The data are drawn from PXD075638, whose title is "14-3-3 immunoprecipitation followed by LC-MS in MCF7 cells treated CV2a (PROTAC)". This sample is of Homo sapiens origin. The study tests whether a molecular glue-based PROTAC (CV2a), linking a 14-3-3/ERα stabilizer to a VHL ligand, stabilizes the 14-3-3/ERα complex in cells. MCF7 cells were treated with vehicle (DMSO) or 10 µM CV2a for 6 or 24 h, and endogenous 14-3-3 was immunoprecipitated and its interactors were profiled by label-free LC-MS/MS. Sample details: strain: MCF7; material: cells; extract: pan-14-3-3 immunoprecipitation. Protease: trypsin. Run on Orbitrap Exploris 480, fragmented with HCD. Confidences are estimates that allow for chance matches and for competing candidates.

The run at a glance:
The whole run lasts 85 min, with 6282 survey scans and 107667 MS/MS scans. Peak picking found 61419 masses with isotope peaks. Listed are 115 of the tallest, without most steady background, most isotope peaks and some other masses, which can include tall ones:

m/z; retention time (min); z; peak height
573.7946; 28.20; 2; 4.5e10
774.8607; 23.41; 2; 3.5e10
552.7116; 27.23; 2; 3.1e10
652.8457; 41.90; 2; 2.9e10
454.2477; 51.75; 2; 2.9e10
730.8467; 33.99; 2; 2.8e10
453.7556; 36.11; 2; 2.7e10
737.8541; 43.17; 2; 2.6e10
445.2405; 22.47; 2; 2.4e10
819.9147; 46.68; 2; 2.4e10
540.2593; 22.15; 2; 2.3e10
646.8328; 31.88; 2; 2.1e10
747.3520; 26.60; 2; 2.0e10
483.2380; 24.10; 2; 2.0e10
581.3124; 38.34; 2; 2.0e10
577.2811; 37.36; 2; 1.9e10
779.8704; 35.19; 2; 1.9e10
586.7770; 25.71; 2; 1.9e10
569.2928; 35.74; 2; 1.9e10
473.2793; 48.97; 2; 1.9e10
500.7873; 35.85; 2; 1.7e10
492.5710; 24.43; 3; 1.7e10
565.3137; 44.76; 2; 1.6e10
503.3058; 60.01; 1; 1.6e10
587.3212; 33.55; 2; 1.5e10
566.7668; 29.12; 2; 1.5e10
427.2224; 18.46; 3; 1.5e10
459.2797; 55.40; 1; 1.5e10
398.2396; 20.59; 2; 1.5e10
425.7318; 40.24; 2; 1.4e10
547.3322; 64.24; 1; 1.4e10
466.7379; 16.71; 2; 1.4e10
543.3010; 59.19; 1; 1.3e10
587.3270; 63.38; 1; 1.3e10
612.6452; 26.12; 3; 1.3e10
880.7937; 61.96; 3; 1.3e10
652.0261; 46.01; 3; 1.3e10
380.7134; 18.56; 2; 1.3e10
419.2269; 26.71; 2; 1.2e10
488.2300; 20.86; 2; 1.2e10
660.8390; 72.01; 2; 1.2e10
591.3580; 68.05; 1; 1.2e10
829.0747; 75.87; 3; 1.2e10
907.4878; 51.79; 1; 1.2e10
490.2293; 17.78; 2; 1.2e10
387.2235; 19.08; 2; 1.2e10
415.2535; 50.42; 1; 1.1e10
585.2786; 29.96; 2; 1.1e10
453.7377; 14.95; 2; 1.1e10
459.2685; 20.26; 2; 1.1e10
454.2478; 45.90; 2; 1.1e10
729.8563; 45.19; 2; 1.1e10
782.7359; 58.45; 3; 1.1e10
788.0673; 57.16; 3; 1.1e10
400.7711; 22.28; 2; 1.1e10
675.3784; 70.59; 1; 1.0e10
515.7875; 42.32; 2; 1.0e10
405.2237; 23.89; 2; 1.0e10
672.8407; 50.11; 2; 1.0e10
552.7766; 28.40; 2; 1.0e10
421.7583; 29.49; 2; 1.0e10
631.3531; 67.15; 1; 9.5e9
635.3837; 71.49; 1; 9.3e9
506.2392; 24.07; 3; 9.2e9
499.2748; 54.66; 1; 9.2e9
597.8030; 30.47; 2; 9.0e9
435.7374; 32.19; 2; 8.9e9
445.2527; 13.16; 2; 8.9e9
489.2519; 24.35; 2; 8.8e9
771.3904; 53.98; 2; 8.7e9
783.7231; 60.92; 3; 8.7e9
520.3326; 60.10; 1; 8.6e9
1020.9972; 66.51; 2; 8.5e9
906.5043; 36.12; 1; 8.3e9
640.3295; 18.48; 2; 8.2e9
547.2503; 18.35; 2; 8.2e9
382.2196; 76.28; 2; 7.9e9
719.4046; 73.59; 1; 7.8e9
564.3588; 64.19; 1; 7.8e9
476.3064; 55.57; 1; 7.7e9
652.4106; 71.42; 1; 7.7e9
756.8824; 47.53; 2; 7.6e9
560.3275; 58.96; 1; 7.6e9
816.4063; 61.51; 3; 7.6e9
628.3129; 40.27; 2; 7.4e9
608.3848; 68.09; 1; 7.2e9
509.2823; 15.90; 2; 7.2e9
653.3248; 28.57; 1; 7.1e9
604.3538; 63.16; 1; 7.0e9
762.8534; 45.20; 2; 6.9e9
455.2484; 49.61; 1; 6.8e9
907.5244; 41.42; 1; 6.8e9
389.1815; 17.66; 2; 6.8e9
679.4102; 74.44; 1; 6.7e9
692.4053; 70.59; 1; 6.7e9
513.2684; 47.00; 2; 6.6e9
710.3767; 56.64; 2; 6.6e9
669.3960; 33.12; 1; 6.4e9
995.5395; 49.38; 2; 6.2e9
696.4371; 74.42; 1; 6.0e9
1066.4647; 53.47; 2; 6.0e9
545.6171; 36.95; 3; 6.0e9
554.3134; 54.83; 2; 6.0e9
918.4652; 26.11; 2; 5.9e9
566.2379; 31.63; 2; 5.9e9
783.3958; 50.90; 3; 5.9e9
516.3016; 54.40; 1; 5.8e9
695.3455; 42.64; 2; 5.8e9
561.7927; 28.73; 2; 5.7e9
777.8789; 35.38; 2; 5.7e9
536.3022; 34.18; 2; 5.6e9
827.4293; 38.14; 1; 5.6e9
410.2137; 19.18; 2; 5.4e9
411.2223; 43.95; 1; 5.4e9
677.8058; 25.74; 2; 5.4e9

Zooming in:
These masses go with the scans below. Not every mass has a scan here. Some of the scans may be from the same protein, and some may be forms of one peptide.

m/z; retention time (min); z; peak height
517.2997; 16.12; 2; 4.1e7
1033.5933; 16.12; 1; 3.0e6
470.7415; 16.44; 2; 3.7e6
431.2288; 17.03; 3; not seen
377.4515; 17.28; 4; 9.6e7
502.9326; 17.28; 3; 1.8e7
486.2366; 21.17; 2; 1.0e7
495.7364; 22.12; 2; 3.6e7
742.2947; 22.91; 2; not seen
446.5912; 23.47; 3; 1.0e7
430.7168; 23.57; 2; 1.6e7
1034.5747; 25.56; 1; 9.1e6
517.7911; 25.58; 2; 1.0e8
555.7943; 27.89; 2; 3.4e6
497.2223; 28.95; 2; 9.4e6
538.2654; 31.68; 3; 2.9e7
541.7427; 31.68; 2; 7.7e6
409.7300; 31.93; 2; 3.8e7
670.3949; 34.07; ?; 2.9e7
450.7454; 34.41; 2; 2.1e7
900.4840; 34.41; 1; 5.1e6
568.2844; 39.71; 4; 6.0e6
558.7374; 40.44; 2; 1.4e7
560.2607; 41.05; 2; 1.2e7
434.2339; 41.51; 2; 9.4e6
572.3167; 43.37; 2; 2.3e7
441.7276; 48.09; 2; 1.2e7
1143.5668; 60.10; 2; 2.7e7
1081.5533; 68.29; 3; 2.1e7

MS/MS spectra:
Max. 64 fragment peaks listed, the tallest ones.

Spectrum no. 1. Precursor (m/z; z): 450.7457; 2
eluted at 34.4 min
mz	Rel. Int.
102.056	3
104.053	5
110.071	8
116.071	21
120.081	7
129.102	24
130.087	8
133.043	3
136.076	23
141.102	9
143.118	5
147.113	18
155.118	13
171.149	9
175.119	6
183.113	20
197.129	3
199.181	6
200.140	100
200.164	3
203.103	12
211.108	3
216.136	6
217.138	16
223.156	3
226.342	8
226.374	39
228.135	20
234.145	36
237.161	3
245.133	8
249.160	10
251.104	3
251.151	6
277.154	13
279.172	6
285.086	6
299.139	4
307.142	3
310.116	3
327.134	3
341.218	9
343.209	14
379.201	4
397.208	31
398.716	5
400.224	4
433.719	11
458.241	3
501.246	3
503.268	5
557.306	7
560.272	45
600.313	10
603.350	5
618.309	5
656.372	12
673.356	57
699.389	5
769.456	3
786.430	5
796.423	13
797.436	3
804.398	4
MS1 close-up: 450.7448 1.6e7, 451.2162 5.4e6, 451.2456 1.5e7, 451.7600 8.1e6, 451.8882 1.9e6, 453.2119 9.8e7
Annotation: {"200.140": "a2", "673.356": "y5", "560.272": "y4", "234.145": "y2", "397.208": "y3", "129.102": "y1-18", "136.076": "imm Y", "228.135": "b2", "147.113": "y1", "277.154": "LY internal", "249.160": "LY-28 internal", "341.218": "b3", "130.087": "y1-17", "216.136": "y2-18", "299.139": "YY-28 internal", "379.201": "y3-18", "251.104": "YS internal", "327.134": "YY internal", "211.108": "b2-17"}
Candidate peptides:
* NLLYYSK (0.99)
Source protein: Zinc finger and BTB domain-containing protein 21 (ZBTB21, Q9ULJ3)

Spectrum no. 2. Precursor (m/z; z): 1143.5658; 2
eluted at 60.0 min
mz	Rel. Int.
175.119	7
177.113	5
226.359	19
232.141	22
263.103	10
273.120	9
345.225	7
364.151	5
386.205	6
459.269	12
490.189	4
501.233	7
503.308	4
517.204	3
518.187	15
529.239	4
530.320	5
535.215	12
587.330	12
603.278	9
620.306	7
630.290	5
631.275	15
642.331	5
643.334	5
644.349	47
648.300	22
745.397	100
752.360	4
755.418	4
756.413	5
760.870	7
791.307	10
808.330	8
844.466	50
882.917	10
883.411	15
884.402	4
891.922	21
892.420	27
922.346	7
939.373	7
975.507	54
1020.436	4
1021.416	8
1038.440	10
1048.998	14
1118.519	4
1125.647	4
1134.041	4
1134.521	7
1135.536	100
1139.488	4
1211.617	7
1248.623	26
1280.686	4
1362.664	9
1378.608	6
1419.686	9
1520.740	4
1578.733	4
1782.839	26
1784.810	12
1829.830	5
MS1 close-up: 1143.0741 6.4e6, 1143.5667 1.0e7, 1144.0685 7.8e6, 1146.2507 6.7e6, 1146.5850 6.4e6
Annotation: {"1135.536": "y11", "745.397": "y8", "975.507": "y10", "844.466": "y9", "644.349": "y7", "892.420": "y17^2+ 13C", "1248.623": "y12", "1782.839": "y17", "232.141": "y2", "891.922": "y17^2+", "883.411": "y17-17^2+", "459.269": "y4", "587.330": "y6", "882.917": "y17-18^2+", "263.103": "b2", "1362.664": "y13", "1419.686": "y14", "273.120": "TGN internal", "175.119": "y1", "345.225": "y3", "760.870": "y15^2+", "386.205": "TGNL internal", "364.151": "FDT internal", "1520.740": "y15", "1118.519": "y11-17", "752.360": "y15-17^2+"}
Candidate peptides:
* DFIKFDTGNLC(cam)MVTGGANLGR (0.90)
Source protein: Small ribosomal subunit protein eS4, X isoform (RPS4X, P62701)

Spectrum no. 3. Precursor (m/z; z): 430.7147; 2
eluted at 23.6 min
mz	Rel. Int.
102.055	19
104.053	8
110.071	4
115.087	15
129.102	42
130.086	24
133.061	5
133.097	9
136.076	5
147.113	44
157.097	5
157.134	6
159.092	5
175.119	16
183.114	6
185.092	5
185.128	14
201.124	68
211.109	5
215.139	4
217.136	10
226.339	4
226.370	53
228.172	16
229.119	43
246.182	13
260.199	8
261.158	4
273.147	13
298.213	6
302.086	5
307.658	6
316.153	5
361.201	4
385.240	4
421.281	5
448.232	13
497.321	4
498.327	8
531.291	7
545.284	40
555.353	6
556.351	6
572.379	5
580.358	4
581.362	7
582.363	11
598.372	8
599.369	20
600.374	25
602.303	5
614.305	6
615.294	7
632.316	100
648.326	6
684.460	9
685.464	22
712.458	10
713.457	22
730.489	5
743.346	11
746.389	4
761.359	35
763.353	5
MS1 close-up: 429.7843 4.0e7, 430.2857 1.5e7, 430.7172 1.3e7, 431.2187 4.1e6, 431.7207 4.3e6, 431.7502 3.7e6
Annotation: {"632.316": "y5", "201.124": "a2", "229.119": "b2", "545.284": "y4", "761.359": "y6", "102.055": "imm E", "175.119": "y1", "273.147": "y4^2+", "448.232": "y3", "743.346": "y6-18", "615.294": "y5-17", "307.658": "y5-18^2+", "614.305": "y5-18", "159.092": "imm W", "157.097": "SP-28 internal", "185.092": "SP internal", "211.109": "b2-18", "316.153": "b3", "361.201": "y2"}
Candidate peptides:
* VESPSWR (0.99)
Source protein: Unconventional myosin-Ic (MYO1C, O00159)

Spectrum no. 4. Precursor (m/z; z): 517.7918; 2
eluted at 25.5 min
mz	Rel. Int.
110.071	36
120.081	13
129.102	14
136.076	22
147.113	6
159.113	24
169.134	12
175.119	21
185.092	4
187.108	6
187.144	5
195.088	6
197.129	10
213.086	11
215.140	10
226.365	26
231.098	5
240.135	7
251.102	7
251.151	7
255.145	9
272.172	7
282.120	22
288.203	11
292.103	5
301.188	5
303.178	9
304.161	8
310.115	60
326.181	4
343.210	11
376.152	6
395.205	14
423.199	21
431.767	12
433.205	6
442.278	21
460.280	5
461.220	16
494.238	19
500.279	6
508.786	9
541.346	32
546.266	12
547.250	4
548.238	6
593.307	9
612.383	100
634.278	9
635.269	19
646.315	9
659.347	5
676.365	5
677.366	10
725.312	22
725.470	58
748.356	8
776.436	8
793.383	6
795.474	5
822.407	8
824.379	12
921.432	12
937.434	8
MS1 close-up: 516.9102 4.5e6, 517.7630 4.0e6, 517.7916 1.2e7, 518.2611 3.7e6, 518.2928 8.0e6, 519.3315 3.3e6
Annotation: {"612.383": "y6", "310.115": "b3", "725.470": "y7", "110.071": "imm H", "541.346": "y5", "282.120": "a3", "442.278": "y4", "423.199": "b4", "175.119": "y1", "494.238": "b5", "395.205": "a4", "431.767": "y8^2+", "343.210": "y3", "508.786": "parent-18^2+", "593.307": "b6", "255.145": "y2-17", "272.172": "y2", "251.151": "HL internal", "195.088": "GH internal", "460.280": "y9^2+", "292.103": "b3-18", "326.181": "y3-17"}
Candidate peptides:
* N(deam)GHLAVVAPR (0.99)
Source protein: Unconventional myosin-Ic (MYO1C, O00159)

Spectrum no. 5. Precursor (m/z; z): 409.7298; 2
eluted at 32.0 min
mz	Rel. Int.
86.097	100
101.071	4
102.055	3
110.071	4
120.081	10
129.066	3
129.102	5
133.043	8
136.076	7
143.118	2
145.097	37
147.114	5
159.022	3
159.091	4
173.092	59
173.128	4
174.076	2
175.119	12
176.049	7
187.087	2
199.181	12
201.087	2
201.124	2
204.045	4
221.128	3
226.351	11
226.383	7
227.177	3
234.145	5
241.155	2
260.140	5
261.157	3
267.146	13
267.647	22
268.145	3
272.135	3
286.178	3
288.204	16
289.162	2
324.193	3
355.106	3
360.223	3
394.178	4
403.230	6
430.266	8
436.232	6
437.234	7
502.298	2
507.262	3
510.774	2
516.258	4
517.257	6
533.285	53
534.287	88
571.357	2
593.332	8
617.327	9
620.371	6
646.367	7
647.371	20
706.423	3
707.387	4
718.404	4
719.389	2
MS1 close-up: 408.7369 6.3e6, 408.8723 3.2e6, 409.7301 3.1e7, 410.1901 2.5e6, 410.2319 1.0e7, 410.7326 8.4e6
Annotation: {"86.097": "imm L/I", "173.092": "b2", "533.285": "y4", "145.097": "a2", "267.146": "y4^2+", "175.119": "y1", "120.081": "imm F", "646.367": "y5", "436.232": "y3", "516.258": "y4-17", "286.178": "b3", "272.135": "y2-17", "289.162": "y2"}
Candidate peptides:
* TALPFNR (0.99)
Source protein: LIM domain only protein 7 (LMO7, Q8WWI1)

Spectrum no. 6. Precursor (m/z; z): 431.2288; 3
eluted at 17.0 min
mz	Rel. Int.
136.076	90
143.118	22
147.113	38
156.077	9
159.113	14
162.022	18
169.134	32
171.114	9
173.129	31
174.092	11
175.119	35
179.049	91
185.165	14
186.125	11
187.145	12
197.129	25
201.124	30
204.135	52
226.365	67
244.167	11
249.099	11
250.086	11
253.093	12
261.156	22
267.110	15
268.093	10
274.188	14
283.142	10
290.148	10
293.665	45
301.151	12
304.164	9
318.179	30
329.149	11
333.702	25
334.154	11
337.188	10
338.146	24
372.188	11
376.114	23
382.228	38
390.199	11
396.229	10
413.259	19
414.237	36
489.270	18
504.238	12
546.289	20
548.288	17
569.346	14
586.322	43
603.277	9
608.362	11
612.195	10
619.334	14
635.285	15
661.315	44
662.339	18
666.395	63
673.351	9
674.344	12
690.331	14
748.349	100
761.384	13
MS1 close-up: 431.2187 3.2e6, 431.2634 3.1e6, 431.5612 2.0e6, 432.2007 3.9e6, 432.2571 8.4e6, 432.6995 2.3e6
Annotation: {"293.665": "y5^2+", "586.322": "y5", "147.113": "y1", "338.146": "b3", "261.156": "y2", "489.270": "y4", "548.288": "b5", "267.110": "b2", "372.188": "y3-18", "390.199": "y3", "249.099": "b2-18", "673.351": "y6"}
Candidate peptides:
* EHAPLASPVENK (0.99)
Source protein: Zinc finger and BTB domain-containing protein 21 (ZBTB21, Q9ULJ3)

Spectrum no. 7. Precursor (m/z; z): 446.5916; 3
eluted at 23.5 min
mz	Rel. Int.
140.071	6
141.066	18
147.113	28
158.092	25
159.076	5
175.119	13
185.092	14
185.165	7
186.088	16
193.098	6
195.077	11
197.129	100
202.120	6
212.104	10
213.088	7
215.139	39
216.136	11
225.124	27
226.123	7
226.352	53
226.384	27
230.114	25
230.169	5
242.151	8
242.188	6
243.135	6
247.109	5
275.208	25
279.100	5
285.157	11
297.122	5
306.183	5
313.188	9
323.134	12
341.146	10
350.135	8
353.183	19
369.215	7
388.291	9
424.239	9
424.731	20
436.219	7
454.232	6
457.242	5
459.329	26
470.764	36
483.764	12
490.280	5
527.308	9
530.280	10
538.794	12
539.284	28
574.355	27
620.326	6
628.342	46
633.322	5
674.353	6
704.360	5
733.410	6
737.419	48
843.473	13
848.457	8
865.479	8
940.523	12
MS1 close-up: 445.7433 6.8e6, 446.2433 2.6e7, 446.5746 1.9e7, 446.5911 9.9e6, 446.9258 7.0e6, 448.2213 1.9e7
Annotation: {"628.342": "y5", "470.764": "y8^2+", "158.092": "a2", "186.088": "b2", "843.473": "y7", "175.119": "y1", "940.523": "y8", "285.157": "b3", "527.308": "y9^2+"}
Candidate peptides:
* NAVLPSKPLQDR (0.99)
Source protein: Zinc finger and BTB domain-containing protein 21 (ZBTB21, Q9ULJ3)
Probable co-eluting peptide: ELQTQYDALKK (3+), giving y1 147.113, b2 243.135, y2 275.208, y3 388.291, y4 459.329, y5 574.355, y6 737.419, y7 865.479

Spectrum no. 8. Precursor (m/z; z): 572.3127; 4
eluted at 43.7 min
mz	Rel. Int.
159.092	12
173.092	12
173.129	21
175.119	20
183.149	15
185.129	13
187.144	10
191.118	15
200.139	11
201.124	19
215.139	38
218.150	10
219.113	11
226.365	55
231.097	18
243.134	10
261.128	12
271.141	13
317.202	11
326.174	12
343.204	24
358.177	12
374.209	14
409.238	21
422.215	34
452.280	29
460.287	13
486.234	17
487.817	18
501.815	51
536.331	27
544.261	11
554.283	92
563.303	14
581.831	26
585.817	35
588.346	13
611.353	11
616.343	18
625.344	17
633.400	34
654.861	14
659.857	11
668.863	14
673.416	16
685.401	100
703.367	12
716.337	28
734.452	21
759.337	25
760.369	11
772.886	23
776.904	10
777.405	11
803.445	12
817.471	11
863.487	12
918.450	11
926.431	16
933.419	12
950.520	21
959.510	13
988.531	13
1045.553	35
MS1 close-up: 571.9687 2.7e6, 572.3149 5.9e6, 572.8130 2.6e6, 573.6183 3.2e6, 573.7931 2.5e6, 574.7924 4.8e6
Annotation: {"554.283": "y10-17^2+", "501.815": "b9^2+", "633.400": "y5", "452.280": "b8^2+", "581.831": "b10^2+", "734.452": "y6", "950.520": "y8", "616.343": "b11-18^2+", "625.344": "b11^2+", "668.863": "b12^2+", "374.209": "PYL internal", "703.367": "b13-18^2+", "863.487": "y7", "777.405": "b14^2+ 13C", "659.857": "b12-18^2+", "317.202": "y5^2+", "776.904": "b14^2+", "187.144": "y3^2+"}
Candidate peptides:
* RPRPPVLSVC(cam)SSSETPYLLK (0.90)
Source protein: Zinc finger and BTB domain-containing protein 21 (ZBTB21, Q9ULJ3)
Probable co-eluting peptide: EITEAPPYQPQVSVR (3+), giving y1 175.119, b2 243.134, y4 460.287, b5 544.261, y5 588.346, y6 685.401

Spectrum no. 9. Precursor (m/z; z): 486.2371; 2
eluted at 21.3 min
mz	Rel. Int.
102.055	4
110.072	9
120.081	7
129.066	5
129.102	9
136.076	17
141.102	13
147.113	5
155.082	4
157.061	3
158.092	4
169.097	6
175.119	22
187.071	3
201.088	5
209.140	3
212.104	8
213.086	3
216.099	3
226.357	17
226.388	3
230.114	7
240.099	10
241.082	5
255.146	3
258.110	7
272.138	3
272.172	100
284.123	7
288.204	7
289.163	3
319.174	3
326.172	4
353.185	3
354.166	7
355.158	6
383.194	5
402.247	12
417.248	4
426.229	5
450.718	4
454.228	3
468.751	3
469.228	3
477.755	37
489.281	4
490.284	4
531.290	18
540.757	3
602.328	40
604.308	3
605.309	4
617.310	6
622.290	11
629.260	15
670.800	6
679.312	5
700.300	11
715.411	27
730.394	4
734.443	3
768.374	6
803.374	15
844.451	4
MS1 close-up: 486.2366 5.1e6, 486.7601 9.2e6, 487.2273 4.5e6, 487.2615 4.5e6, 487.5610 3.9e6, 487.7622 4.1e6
Annotation: {"272.172": "y2", "175.119": "y1", "803.374": "y7", "629.260": "PGEVMD internal", "141.102": "a2", "700.300": "b7", "284.123": "PGE internal", "355.158": "b4", "169.097": "b2", "617.310": "y5", "383.194": "PGEV internal", "102.055": "imm E", "158.092": "y1-17", "450.718": "y8^2+", "255.146": "y2-17", "454.228": "b5"}
Candidate peptides:
* APGEVMDPR (0.99)
Source protein: Vang-like protein 1 (VANGL1, Q8TAA9)
Probable co-eluting peptide: QEIAEINR (2+), giving b2 258.110, y2 289.163, y3 402.247, y4 531.290, y5 602.328, y6 715.411, y7 844.451

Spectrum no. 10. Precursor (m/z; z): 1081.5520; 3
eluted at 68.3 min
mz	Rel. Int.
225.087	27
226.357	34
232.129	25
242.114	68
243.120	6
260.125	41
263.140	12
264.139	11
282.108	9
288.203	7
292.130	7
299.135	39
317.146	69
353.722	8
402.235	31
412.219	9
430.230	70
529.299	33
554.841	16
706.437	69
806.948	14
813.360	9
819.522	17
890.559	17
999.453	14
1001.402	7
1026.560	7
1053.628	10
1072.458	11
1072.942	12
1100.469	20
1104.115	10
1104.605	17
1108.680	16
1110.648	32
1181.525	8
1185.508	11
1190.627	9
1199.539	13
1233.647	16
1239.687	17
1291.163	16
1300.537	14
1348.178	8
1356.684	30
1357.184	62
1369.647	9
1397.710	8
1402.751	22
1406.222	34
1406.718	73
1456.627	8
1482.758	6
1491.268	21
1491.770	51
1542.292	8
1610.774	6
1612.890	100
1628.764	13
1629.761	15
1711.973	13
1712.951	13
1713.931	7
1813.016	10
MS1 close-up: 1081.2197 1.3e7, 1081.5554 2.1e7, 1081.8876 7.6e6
Annotation: none
Candidate peptides: none found

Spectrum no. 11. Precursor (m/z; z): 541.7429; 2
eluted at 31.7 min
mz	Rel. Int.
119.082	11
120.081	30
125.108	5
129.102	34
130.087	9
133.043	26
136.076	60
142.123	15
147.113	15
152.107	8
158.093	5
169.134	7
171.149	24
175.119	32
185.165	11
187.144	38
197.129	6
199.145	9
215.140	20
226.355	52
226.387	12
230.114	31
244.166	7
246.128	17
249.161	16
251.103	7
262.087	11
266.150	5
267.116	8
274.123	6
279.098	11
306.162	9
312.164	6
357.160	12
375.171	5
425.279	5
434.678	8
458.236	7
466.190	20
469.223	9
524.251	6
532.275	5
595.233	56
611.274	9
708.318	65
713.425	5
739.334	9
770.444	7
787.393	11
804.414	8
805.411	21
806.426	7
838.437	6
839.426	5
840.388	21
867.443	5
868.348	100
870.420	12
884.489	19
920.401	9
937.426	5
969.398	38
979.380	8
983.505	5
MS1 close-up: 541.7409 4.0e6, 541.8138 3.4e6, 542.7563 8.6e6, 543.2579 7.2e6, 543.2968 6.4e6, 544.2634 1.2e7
Annotation: {"868.348": "y6", "708.318": "y5", "595.233": "y4", "187.144": "a2", "969.398": "y7", "175.119": "y1", "133.043": "imm C(cam)", "215.140": "b2", "466.190": "y3", "357.160": "b3-18", "306.162": "y2", "434.678": "y6^2+", "197.129": "b2-18", "375.171": "b3", "158.093": "y1-17"}
Candidate peptides:
* LTC(cam)LEC(cam)MR (0.99)
Source protein: Zinc finger and BTB domain-containing protein 21 (ZBTB21, Q9ULJ3)

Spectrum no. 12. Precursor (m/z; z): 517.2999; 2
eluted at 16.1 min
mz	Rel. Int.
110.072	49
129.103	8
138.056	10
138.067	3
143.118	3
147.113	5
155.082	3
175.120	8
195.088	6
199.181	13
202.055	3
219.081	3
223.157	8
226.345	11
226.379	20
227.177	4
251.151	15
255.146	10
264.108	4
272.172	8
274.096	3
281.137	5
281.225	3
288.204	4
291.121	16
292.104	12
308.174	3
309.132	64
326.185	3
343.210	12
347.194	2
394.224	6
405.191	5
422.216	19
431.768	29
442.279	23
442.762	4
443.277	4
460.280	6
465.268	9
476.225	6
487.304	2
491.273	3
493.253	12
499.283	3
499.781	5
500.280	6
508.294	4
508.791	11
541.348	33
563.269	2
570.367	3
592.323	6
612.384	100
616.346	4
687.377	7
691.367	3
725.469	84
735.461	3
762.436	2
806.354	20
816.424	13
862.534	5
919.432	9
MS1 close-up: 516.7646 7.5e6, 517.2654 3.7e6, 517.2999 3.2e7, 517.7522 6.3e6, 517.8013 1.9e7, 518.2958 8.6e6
Against scan 4, the neutral mass is about 0.98 Da lighter. Recurring here: that scan's y2, y3, y4, y5, y6, y7, y8^2+ and y9^2+. Shifted by that mass: that scan's b3 to 309.132, b4 to 422.216, b5 to 493.253, b6 to 592.323.
Annotation: {"612.384": "y6", "725.469": "y7", "309.132": "b3", "110.072": "imm H", "541.348": "y5", "431.768": "y8^2+", "442.279": "y4", "422.216": "b4", "291.121": "b3-18", "251.151": "HL internal", "343.210": "y3", "493.253": "b5", "292.104": "b3-17", "508.791": "parent-17^2+", "255.146": "y2-17", "272.172": "y2", "223.157": "HL-28 internal", "175.120": "y1", "592.323": "b6", "195.088": "GH internal", "476.225": "b5-17", "460.280": "y9^2+", "394.224": "a4", "281.137": "a3", "405.191": "b4-17", "862.534": "y8", "508.294": "parent-18^2+", "326.185": "y3-17", "308.174": "GHL internal", "762.436": "b8"}
Candidate peptides:
* NGHLAVVAPR (0.99)
Source protein: Unconventional myosin-Ic (MYO1C, O00159)
Probable co-eluting peptide: AM(ox)EAEAAGLR (2+), giving b2 219.081, y2 288.204, y5 487.304, y6 616.346, y7 687.377, y8 816.424

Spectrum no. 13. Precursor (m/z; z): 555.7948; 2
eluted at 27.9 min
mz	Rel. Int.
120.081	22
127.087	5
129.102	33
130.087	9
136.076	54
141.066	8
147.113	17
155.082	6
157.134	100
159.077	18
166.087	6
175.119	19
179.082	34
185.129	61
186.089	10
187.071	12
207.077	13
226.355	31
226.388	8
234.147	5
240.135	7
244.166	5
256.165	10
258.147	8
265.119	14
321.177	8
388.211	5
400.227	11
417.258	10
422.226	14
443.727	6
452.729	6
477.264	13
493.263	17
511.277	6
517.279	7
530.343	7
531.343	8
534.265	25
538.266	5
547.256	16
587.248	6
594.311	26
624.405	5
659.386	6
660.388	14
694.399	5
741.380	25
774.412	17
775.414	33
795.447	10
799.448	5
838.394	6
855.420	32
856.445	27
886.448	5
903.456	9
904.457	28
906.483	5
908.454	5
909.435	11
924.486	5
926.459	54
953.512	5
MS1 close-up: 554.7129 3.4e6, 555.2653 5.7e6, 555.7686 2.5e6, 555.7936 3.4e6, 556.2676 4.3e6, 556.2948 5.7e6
Annotation: {"157.134": "a2", "185.129": "b2", "926.459": "y9", "129.102": "y1-18", "855.420": "y8", "594.311": "y6", "741.380": "y7", "120.081": "imm F", "493.263": "y5", "147.113": "y1", "422.226": "y4", "909.435": "y9-17", "186.089": "AN internal", "256.165": "b3", "130.087": "y1-17", "321.177": "y3", "517.279": "b5", "511.277": "y10-18^2+", "838.394": "y8-17", "234.147": "y2", "908.454": "y9-18"}
Candidate peptides:
* ALANFTATSSK (0.99)
Source protein: Prolactin receptor (PRLR, P16471)

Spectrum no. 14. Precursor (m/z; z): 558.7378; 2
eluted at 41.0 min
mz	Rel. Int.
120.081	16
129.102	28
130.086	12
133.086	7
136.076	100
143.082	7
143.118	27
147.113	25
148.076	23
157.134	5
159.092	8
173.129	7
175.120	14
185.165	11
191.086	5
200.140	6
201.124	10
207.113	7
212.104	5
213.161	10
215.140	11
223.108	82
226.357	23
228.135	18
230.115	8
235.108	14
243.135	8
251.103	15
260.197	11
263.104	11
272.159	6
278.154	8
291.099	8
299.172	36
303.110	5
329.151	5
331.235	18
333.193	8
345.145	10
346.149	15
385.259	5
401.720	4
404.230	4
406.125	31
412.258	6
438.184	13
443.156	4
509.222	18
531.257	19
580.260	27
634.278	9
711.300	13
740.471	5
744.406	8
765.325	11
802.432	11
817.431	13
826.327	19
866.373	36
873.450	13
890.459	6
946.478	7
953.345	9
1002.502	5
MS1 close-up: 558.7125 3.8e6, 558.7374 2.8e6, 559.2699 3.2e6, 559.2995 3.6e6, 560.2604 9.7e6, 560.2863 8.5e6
Annotation: {"136.076": "imm Y", "223.108": "a2", "866.373": "y7", "129.102": "y1-18", "147.113": "y1", "251.103": "b2", "130.086": "y1-17", "765.325": "y6", "634.278": "y5", "333.193": "y2", "159.092": "imm W", "404.230": "y3"}
Candidate peptides:
* SYTMDDAWK (0.99)
Source protein: LIM domain only protein 7 (LMO7, Q8WWI1)

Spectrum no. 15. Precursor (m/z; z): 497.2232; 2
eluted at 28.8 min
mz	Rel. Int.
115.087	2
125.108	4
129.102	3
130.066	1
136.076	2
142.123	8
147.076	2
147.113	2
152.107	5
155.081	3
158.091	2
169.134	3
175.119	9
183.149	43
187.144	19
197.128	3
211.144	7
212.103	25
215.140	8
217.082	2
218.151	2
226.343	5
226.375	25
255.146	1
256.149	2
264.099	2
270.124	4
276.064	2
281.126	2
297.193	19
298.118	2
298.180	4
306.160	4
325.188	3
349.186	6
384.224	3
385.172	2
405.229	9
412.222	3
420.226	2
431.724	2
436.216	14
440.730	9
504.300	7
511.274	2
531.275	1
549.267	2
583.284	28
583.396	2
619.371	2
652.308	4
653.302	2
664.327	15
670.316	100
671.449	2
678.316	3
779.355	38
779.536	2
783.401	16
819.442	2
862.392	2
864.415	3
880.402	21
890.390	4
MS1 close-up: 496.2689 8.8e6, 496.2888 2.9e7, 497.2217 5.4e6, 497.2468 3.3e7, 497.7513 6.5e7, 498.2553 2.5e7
Annotation: {"349.186": "y3", "678.316": "y6", "129.102": "y1-18", "298.118": "b2-18", "147.113": "y1", "549.267": "y5", "218.151": "y2", "420.226": "y4"}
Candidate peptides:
* EWEEAMAK (0.90)
Source protein: LIM domain only protein 7 (LMO7, Q8WWI1)
Probable co-eluting peptide: GGPISFSSSR (2+), giving y1 175.119, b3 212.103, b4 325.188, y4 436.216, y5 583.284, y6 670.316, y7 783.401

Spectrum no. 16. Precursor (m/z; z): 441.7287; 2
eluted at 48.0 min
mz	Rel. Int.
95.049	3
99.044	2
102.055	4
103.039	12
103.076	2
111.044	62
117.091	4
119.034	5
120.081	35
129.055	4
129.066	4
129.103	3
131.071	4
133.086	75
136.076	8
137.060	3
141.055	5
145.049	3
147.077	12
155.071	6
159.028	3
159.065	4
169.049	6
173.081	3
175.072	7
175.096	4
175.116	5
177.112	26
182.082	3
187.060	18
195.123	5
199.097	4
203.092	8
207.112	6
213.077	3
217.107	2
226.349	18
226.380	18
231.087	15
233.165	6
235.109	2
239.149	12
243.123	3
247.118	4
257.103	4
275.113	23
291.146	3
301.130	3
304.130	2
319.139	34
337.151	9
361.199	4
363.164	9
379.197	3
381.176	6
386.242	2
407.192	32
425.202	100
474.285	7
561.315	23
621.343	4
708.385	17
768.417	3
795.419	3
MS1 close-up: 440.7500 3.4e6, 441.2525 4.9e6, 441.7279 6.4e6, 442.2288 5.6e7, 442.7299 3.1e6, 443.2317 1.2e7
Annotation: {"120.081": "imm F", "561.315": "y4", "708.385": "y5", "147.077": "a2", "175.072": "b2", "474.285": "y3", "175.116": "y1", "361.199": "y2", "795.419": "y6", "304.130": "b3-18"}
Candidate peptides:
* SSFSIWR (0.99)
Source protein: Zinc finger and BTB domain-containing protein 21 (ZBTB21, Q9ULJ3)

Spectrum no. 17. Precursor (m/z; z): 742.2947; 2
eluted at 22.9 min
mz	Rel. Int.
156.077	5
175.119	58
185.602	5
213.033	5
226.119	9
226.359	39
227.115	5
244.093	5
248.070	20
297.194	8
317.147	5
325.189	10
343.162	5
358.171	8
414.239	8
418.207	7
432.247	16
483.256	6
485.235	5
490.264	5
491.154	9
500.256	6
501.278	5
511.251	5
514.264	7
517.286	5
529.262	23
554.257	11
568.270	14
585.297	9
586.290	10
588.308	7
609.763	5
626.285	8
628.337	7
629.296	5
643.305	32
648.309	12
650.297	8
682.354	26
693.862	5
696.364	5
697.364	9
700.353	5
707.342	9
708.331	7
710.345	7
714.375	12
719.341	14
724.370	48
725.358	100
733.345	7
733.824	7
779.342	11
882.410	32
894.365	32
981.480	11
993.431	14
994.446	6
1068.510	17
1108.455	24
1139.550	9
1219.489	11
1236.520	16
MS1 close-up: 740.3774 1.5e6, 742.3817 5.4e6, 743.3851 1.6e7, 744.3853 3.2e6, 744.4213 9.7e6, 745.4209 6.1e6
Annotation: {"175.119": "y1", "894.365": "y7", "1108.455": "y9", "248.070": "b2", "1236.520": "y10", "993.431": "y8", "779.342": "y6", "1219.489": "y10-17", "491.154": "b4", "650.297": "y5", "609.763": "y10-18^2+", "490.264": "y4", "343.162": "QDV internal"}
Candidate peptides:
* SC(cam)QDVDEC(cam)SLDR (0.99)
Source protein: Signal peptide, CUB and EGF-like domain-containing protein 2 (SCUBE2, Q9NQ36)

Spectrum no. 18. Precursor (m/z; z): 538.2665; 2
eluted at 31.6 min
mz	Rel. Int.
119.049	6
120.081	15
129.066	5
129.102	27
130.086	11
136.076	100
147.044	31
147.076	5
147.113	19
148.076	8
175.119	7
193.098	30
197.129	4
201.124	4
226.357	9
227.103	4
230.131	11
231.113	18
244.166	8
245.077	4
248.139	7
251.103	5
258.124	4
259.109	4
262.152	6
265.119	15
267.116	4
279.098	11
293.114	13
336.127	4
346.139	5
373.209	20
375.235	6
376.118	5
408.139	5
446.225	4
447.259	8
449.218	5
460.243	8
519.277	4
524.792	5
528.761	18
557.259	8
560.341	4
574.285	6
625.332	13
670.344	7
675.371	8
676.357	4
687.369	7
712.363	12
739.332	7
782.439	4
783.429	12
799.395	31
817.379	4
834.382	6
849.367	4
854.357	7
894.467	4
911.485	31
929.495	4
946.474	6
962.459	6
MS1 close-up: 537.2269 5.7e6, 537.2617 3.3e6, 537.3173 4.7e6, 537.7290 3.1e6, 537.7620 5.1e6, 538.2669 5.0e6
Annotation: {"136.076": "imm Y", "799.395": "y7", "528.761": "parent-18^2+", "120.081": "imm F", "625.332": "y5", "712.363": "y6", "248.139": "a2", "175.119": "y1", "262.152": "y2", "375.235": "y3", "346.139": "b3-17", "259.109": "b2-17", "258.124": "b2-18"}
Candidate peptides:
* QFSSSYLSR via the M+1 peak (0.90)

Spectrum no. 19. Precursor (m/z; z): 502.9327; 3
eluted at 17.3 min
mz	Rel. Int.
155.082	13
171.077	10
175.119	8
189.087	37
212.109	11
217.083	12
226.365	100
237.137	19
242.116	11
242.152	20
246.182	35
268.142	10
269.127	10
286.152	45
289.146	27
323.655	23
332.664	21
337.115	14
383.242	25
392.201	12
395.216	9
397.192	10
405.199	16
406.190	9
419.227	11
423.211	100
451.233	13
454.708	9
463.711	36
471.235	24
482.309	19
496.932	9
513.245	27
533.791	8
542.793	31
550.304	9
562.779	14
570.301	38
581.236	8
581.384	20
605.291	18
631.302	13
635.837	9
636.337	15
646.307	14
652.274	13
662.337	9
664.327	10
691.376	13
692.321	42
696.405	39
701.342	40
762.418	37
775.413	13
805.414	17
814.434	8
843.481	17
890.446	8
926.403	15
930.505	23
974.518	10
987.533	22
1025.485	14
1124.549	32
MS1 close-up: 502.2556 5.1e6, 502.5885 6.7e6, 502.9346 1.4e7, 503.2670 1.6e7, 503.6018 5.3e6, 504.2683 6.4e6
Annotation: {"423.211": "b3", "286.152": "b2", "696.405": "y6", "463.711": "b8^2+", "246.182": "y2", "1124.549": "b10", "542.793": "y10^2+", "289.146": "b5^2+", "513.245": "b9^2+", "383.242": "y3", "323.655": "b6-18^2+", "930.505": "y8", "987.533": "y9", "332.664": "b6^2+", "482.309": "y4", "237.137": "VH internal", "843.481": "y7", "405.199": "b3-18", "562.779": "b10^2+", "646.307": "b6-18", "1025.485": "b9", "155.082": "PG internal", "451.233": "DVVH internal", "212.109": "b3^2+", "242.116": "PGS internal", "268.142": "b2-18", "269.127": "b2-17", "397.192": "b7-18^2+", "454.708": "b8-18^2+", "496.932": "parent-18^3+", "395.216": "a3", "533.791": "y10-18^2+"}
Candidate peptides:
* ERHPGSFDVVHVK (0.99)
Source protein: Small ribosomal subunit protein eS4, X isoform (RPS4X, P62701) (or a close relative)

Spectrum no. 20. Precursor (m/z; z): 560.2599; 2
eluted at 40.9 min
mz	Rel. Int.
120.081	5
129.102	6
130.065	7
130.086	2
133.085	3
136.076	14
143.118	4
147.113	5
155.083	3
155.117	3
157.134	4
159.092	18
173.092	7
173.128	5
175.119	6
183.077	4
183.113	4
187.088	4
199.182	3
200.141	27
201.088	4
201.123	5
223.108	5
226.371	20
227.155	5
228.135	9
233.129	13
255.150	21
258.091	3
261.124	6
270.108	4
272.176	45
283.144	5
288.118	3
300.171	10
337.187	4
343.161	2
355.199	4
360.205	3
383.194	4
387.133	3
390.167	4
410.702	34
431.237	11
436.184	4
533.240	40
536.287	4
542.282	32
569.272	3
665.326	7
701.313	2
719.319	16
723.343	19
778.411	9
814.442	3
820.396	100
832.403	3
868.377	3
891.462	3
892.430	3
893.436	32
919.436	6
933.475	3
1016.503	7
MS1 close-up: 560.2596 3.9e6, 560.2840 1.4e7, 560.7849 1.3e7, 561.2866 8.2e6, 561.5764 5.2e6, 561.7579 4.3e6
Annotation: {"533.240": "y4", "159.092": "imm W", "719.319": "y5", "173.092": "a2", "919.436": "y7", "129.102": "y1-18", "147.113": "y1", "270.108": "b3-18", "201.088": "b2", "436.184": "y3", "183.077": "b2-18", "383.194": "b4-18", "569.272": "b5-18", "288.118": "b3", "832.403": "y6", "701.313": "y5-18", "130.086": "y1-17"}
Candidate peptides:
* EASLWPC(cam)EK (0.99)
Source protein: Zinc finger and BTB domain-containing protein 21 (ZBTB21, Q9ULJ3)

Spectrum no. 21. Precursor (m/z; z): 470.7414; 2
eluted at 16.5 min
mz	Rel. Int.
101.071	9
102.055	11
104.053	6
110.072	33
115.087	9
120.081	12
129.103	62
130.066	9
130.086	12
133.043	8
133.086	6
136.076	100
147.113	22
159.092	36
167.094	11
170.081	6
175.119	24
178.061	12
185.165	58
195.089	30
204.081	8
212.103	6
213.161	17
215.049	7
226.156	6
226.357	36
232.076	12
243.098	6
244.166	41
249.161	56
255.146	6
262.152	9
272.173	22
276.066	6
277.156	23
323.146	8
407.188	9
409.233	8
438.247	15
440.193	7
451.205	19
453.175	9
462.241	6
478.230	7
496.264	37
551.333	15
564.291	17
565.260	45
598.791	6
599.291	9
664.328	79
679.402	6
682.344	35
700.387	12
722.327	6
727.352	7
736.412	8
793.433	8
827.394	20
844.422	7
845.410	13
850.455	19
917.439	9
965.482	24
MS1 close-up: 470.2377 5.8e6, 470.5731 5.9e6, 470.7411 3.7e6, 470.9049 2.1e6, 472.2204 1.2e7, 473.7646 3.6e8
Annotation: {"136.076": "imm Y", "664.328": "y6", "249.161": "a2", "565.260": "y5", "175.119": "y1", "277.156": "b2", "827.394": "y7", "102.055": "imm E", "262.152": "y2", "478.230": "y4"}
Candidate peptides:
* LYVSSESR (0.99)
Source protein: Tyrosine-protein kinase ABL1 (ABL1, P00519)

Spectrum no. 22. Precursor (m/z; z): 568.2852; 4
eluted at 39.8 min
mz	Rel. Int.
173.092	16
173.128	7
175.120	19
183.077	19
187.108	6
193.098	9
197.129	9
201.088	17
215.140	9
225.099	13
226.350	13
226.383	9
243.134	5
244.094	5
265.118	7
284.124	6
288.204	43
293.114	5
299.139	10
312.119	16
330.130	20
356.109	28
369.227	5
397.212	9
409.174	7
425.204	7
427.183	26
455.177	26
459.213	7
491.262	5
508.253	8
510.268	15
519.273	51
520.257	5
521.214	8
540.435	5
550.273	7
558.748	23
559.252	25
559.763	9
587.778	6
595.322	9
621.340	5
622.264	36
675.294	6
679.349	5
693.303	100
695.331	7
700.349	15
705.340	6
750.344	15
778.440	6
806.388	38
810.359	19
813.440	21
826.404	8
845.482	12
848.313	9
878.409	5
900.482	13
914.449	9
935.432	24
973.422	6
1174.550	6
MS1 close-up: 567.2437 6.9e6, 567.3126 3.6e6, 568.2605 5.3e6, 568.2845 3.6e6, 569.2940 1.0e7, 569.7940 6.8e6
Annotation: none
Candidate peptides: no peptide assigned

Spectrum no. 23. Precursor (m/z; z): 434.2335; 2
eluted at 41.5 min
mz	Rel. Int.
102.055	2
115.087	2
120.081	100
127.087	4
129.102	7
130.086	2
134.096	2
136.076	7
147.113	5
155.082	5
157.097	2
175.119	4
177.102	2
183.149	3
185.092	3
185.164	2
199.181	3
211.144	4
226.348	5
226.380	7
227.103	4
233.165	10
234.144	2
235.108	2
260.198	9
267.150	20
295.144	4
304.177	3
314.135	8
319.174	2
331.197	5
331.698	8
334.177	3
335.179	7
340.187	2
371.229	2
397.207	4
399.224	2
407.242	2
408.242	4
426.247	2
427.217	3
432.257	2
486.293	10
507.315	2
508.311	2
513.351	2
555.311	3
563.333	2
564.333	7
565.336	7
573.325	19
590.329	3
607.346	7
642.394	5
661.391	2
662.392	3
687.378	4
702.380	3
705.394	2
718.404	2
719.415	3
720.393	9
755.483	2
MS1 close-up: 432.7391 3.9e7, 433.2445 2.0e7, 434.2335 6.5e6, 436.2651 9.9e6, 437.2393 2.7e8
Annotation: {"120.081": "imm F", "267.150": "a2", "573.325": "y5", "486.293": "y4", "720.393": "y6", "260.198": "y2", "314.135": "SPE internal", "129.102": "y1-18", "147.113": "y1", "227.103": "PE internal", "295.144": "b2", "185.092": "SP internal", "427.217": "SPEL internal", "555.311": "y5-18", "702.380": "y6-18", "340.187": "PEL internal", "102.055": "imm E", "130.086": "y1-17", "157.097": "SP-28 internal", "235.108": "FS internal", "371.229": "y3-18"}
Candidate peptides:
* FFSPELK (0.99)
Source protein: Zinc finger and BTB domain-containing protein 21 (ZBTB21, Q9ULJ3)

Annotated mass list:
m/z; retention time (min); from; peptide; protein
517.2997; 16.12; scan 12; NGHLAVVAPR; MYO1C
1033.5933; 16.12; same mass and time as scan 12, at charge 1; NGHLAVVAPR; MYO1C
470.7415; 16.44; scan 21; LYVSSESR; ABL1
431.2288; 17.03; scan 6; EHAPLASPVENK; ZBTB21
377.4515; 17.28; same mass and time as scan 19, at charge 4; ERHPGSFDVVHVK; RPS4X (or a close relative)
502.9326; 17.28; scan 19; ERHPGSFDVVHVK; RPS4X (or a close relative)
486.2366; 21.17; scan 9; APGEVMDPR; VANGL1
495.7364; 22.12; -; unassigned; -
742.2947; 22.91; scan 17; SC(cam)QDVDEC(cam)SLDR; SCUBE2
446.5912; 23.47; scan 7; NAVLPSKPLQDR; ZBTB21
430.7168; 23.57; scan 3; VESPSWR; MYO1C
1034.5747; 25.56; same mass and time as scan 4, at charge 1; N(deam)GHLAVVAPR; MYO1C
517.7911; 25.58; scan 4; N(deam)GHLAVVAPR; MYO1C
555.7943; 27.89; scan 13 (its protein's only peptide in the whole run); ALANFTATSSK; PRLR (rests on one peptide)
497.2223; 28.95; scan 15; EWEEAMAK; LMO7
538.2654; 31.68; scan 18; QFSSSYLSR via the M+1 peak; -
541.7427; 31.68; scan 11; LTC(cam)LEC(cam)MR; ZBTB21
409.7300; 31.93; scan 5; TALPFNR; LMO7
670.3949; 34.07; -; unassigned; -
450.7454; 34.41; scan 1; NLLYYSK; ZBTB21
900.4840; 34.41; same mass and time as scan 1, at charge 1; NLLYYSK; ZBTB21
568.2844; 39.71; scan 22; unassigned; -
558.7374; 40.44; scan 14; SYTMDDAWK; LMO7
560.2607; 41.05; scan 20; EASLWPC(cam)EK; ZBTB21
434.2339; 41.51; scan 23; FFSPELK; ZBTB21
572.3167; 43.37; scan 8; RPRPPVLSVC(cam)SSSETPYLLK; ZBTB21
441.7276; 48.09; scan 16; SSFSIWR; ZBTB21
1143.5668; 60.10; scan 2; DFIKFDTGNLC(cam)MVTGGANLGR; RPS4X
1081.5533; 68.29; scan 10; unassigned; -

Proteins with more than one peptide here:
- Scans 1, 6, 7, 8, 11, 16, 20 and 23: 8 peptides of Zinc finger and BTB domain-containing protein 21 (ZBTB21, Q9ULJ3). These scans cover residues 238-249, 274-293, 306-312, 708-719, 757-763, 775-782, 786-792 and 905-913 of its 1066 residues.
- Scans 2 and 19: 2 peptides of Small ribosomal subunit protein eS4, X isoform (RPS4X, P62701). These scans cover residues 171-191 and 199-211 of its 263 residues. 1 of the peptides could also come from a close relative.
- Scans 3, 4 and 12: 2 peptides of Unconventional myosin-Ic (MYO1C, O00159). These scans cover residues 406-412 and 1050-1059 of its 1063 residues.
- Scans 5, 14 and 15: 3 peptides of LIM domain only protein 7 (LMO7, Q8WWI1). These scans cover residues 306-312, 930-938 and 1103-1110 of its 1683 residues.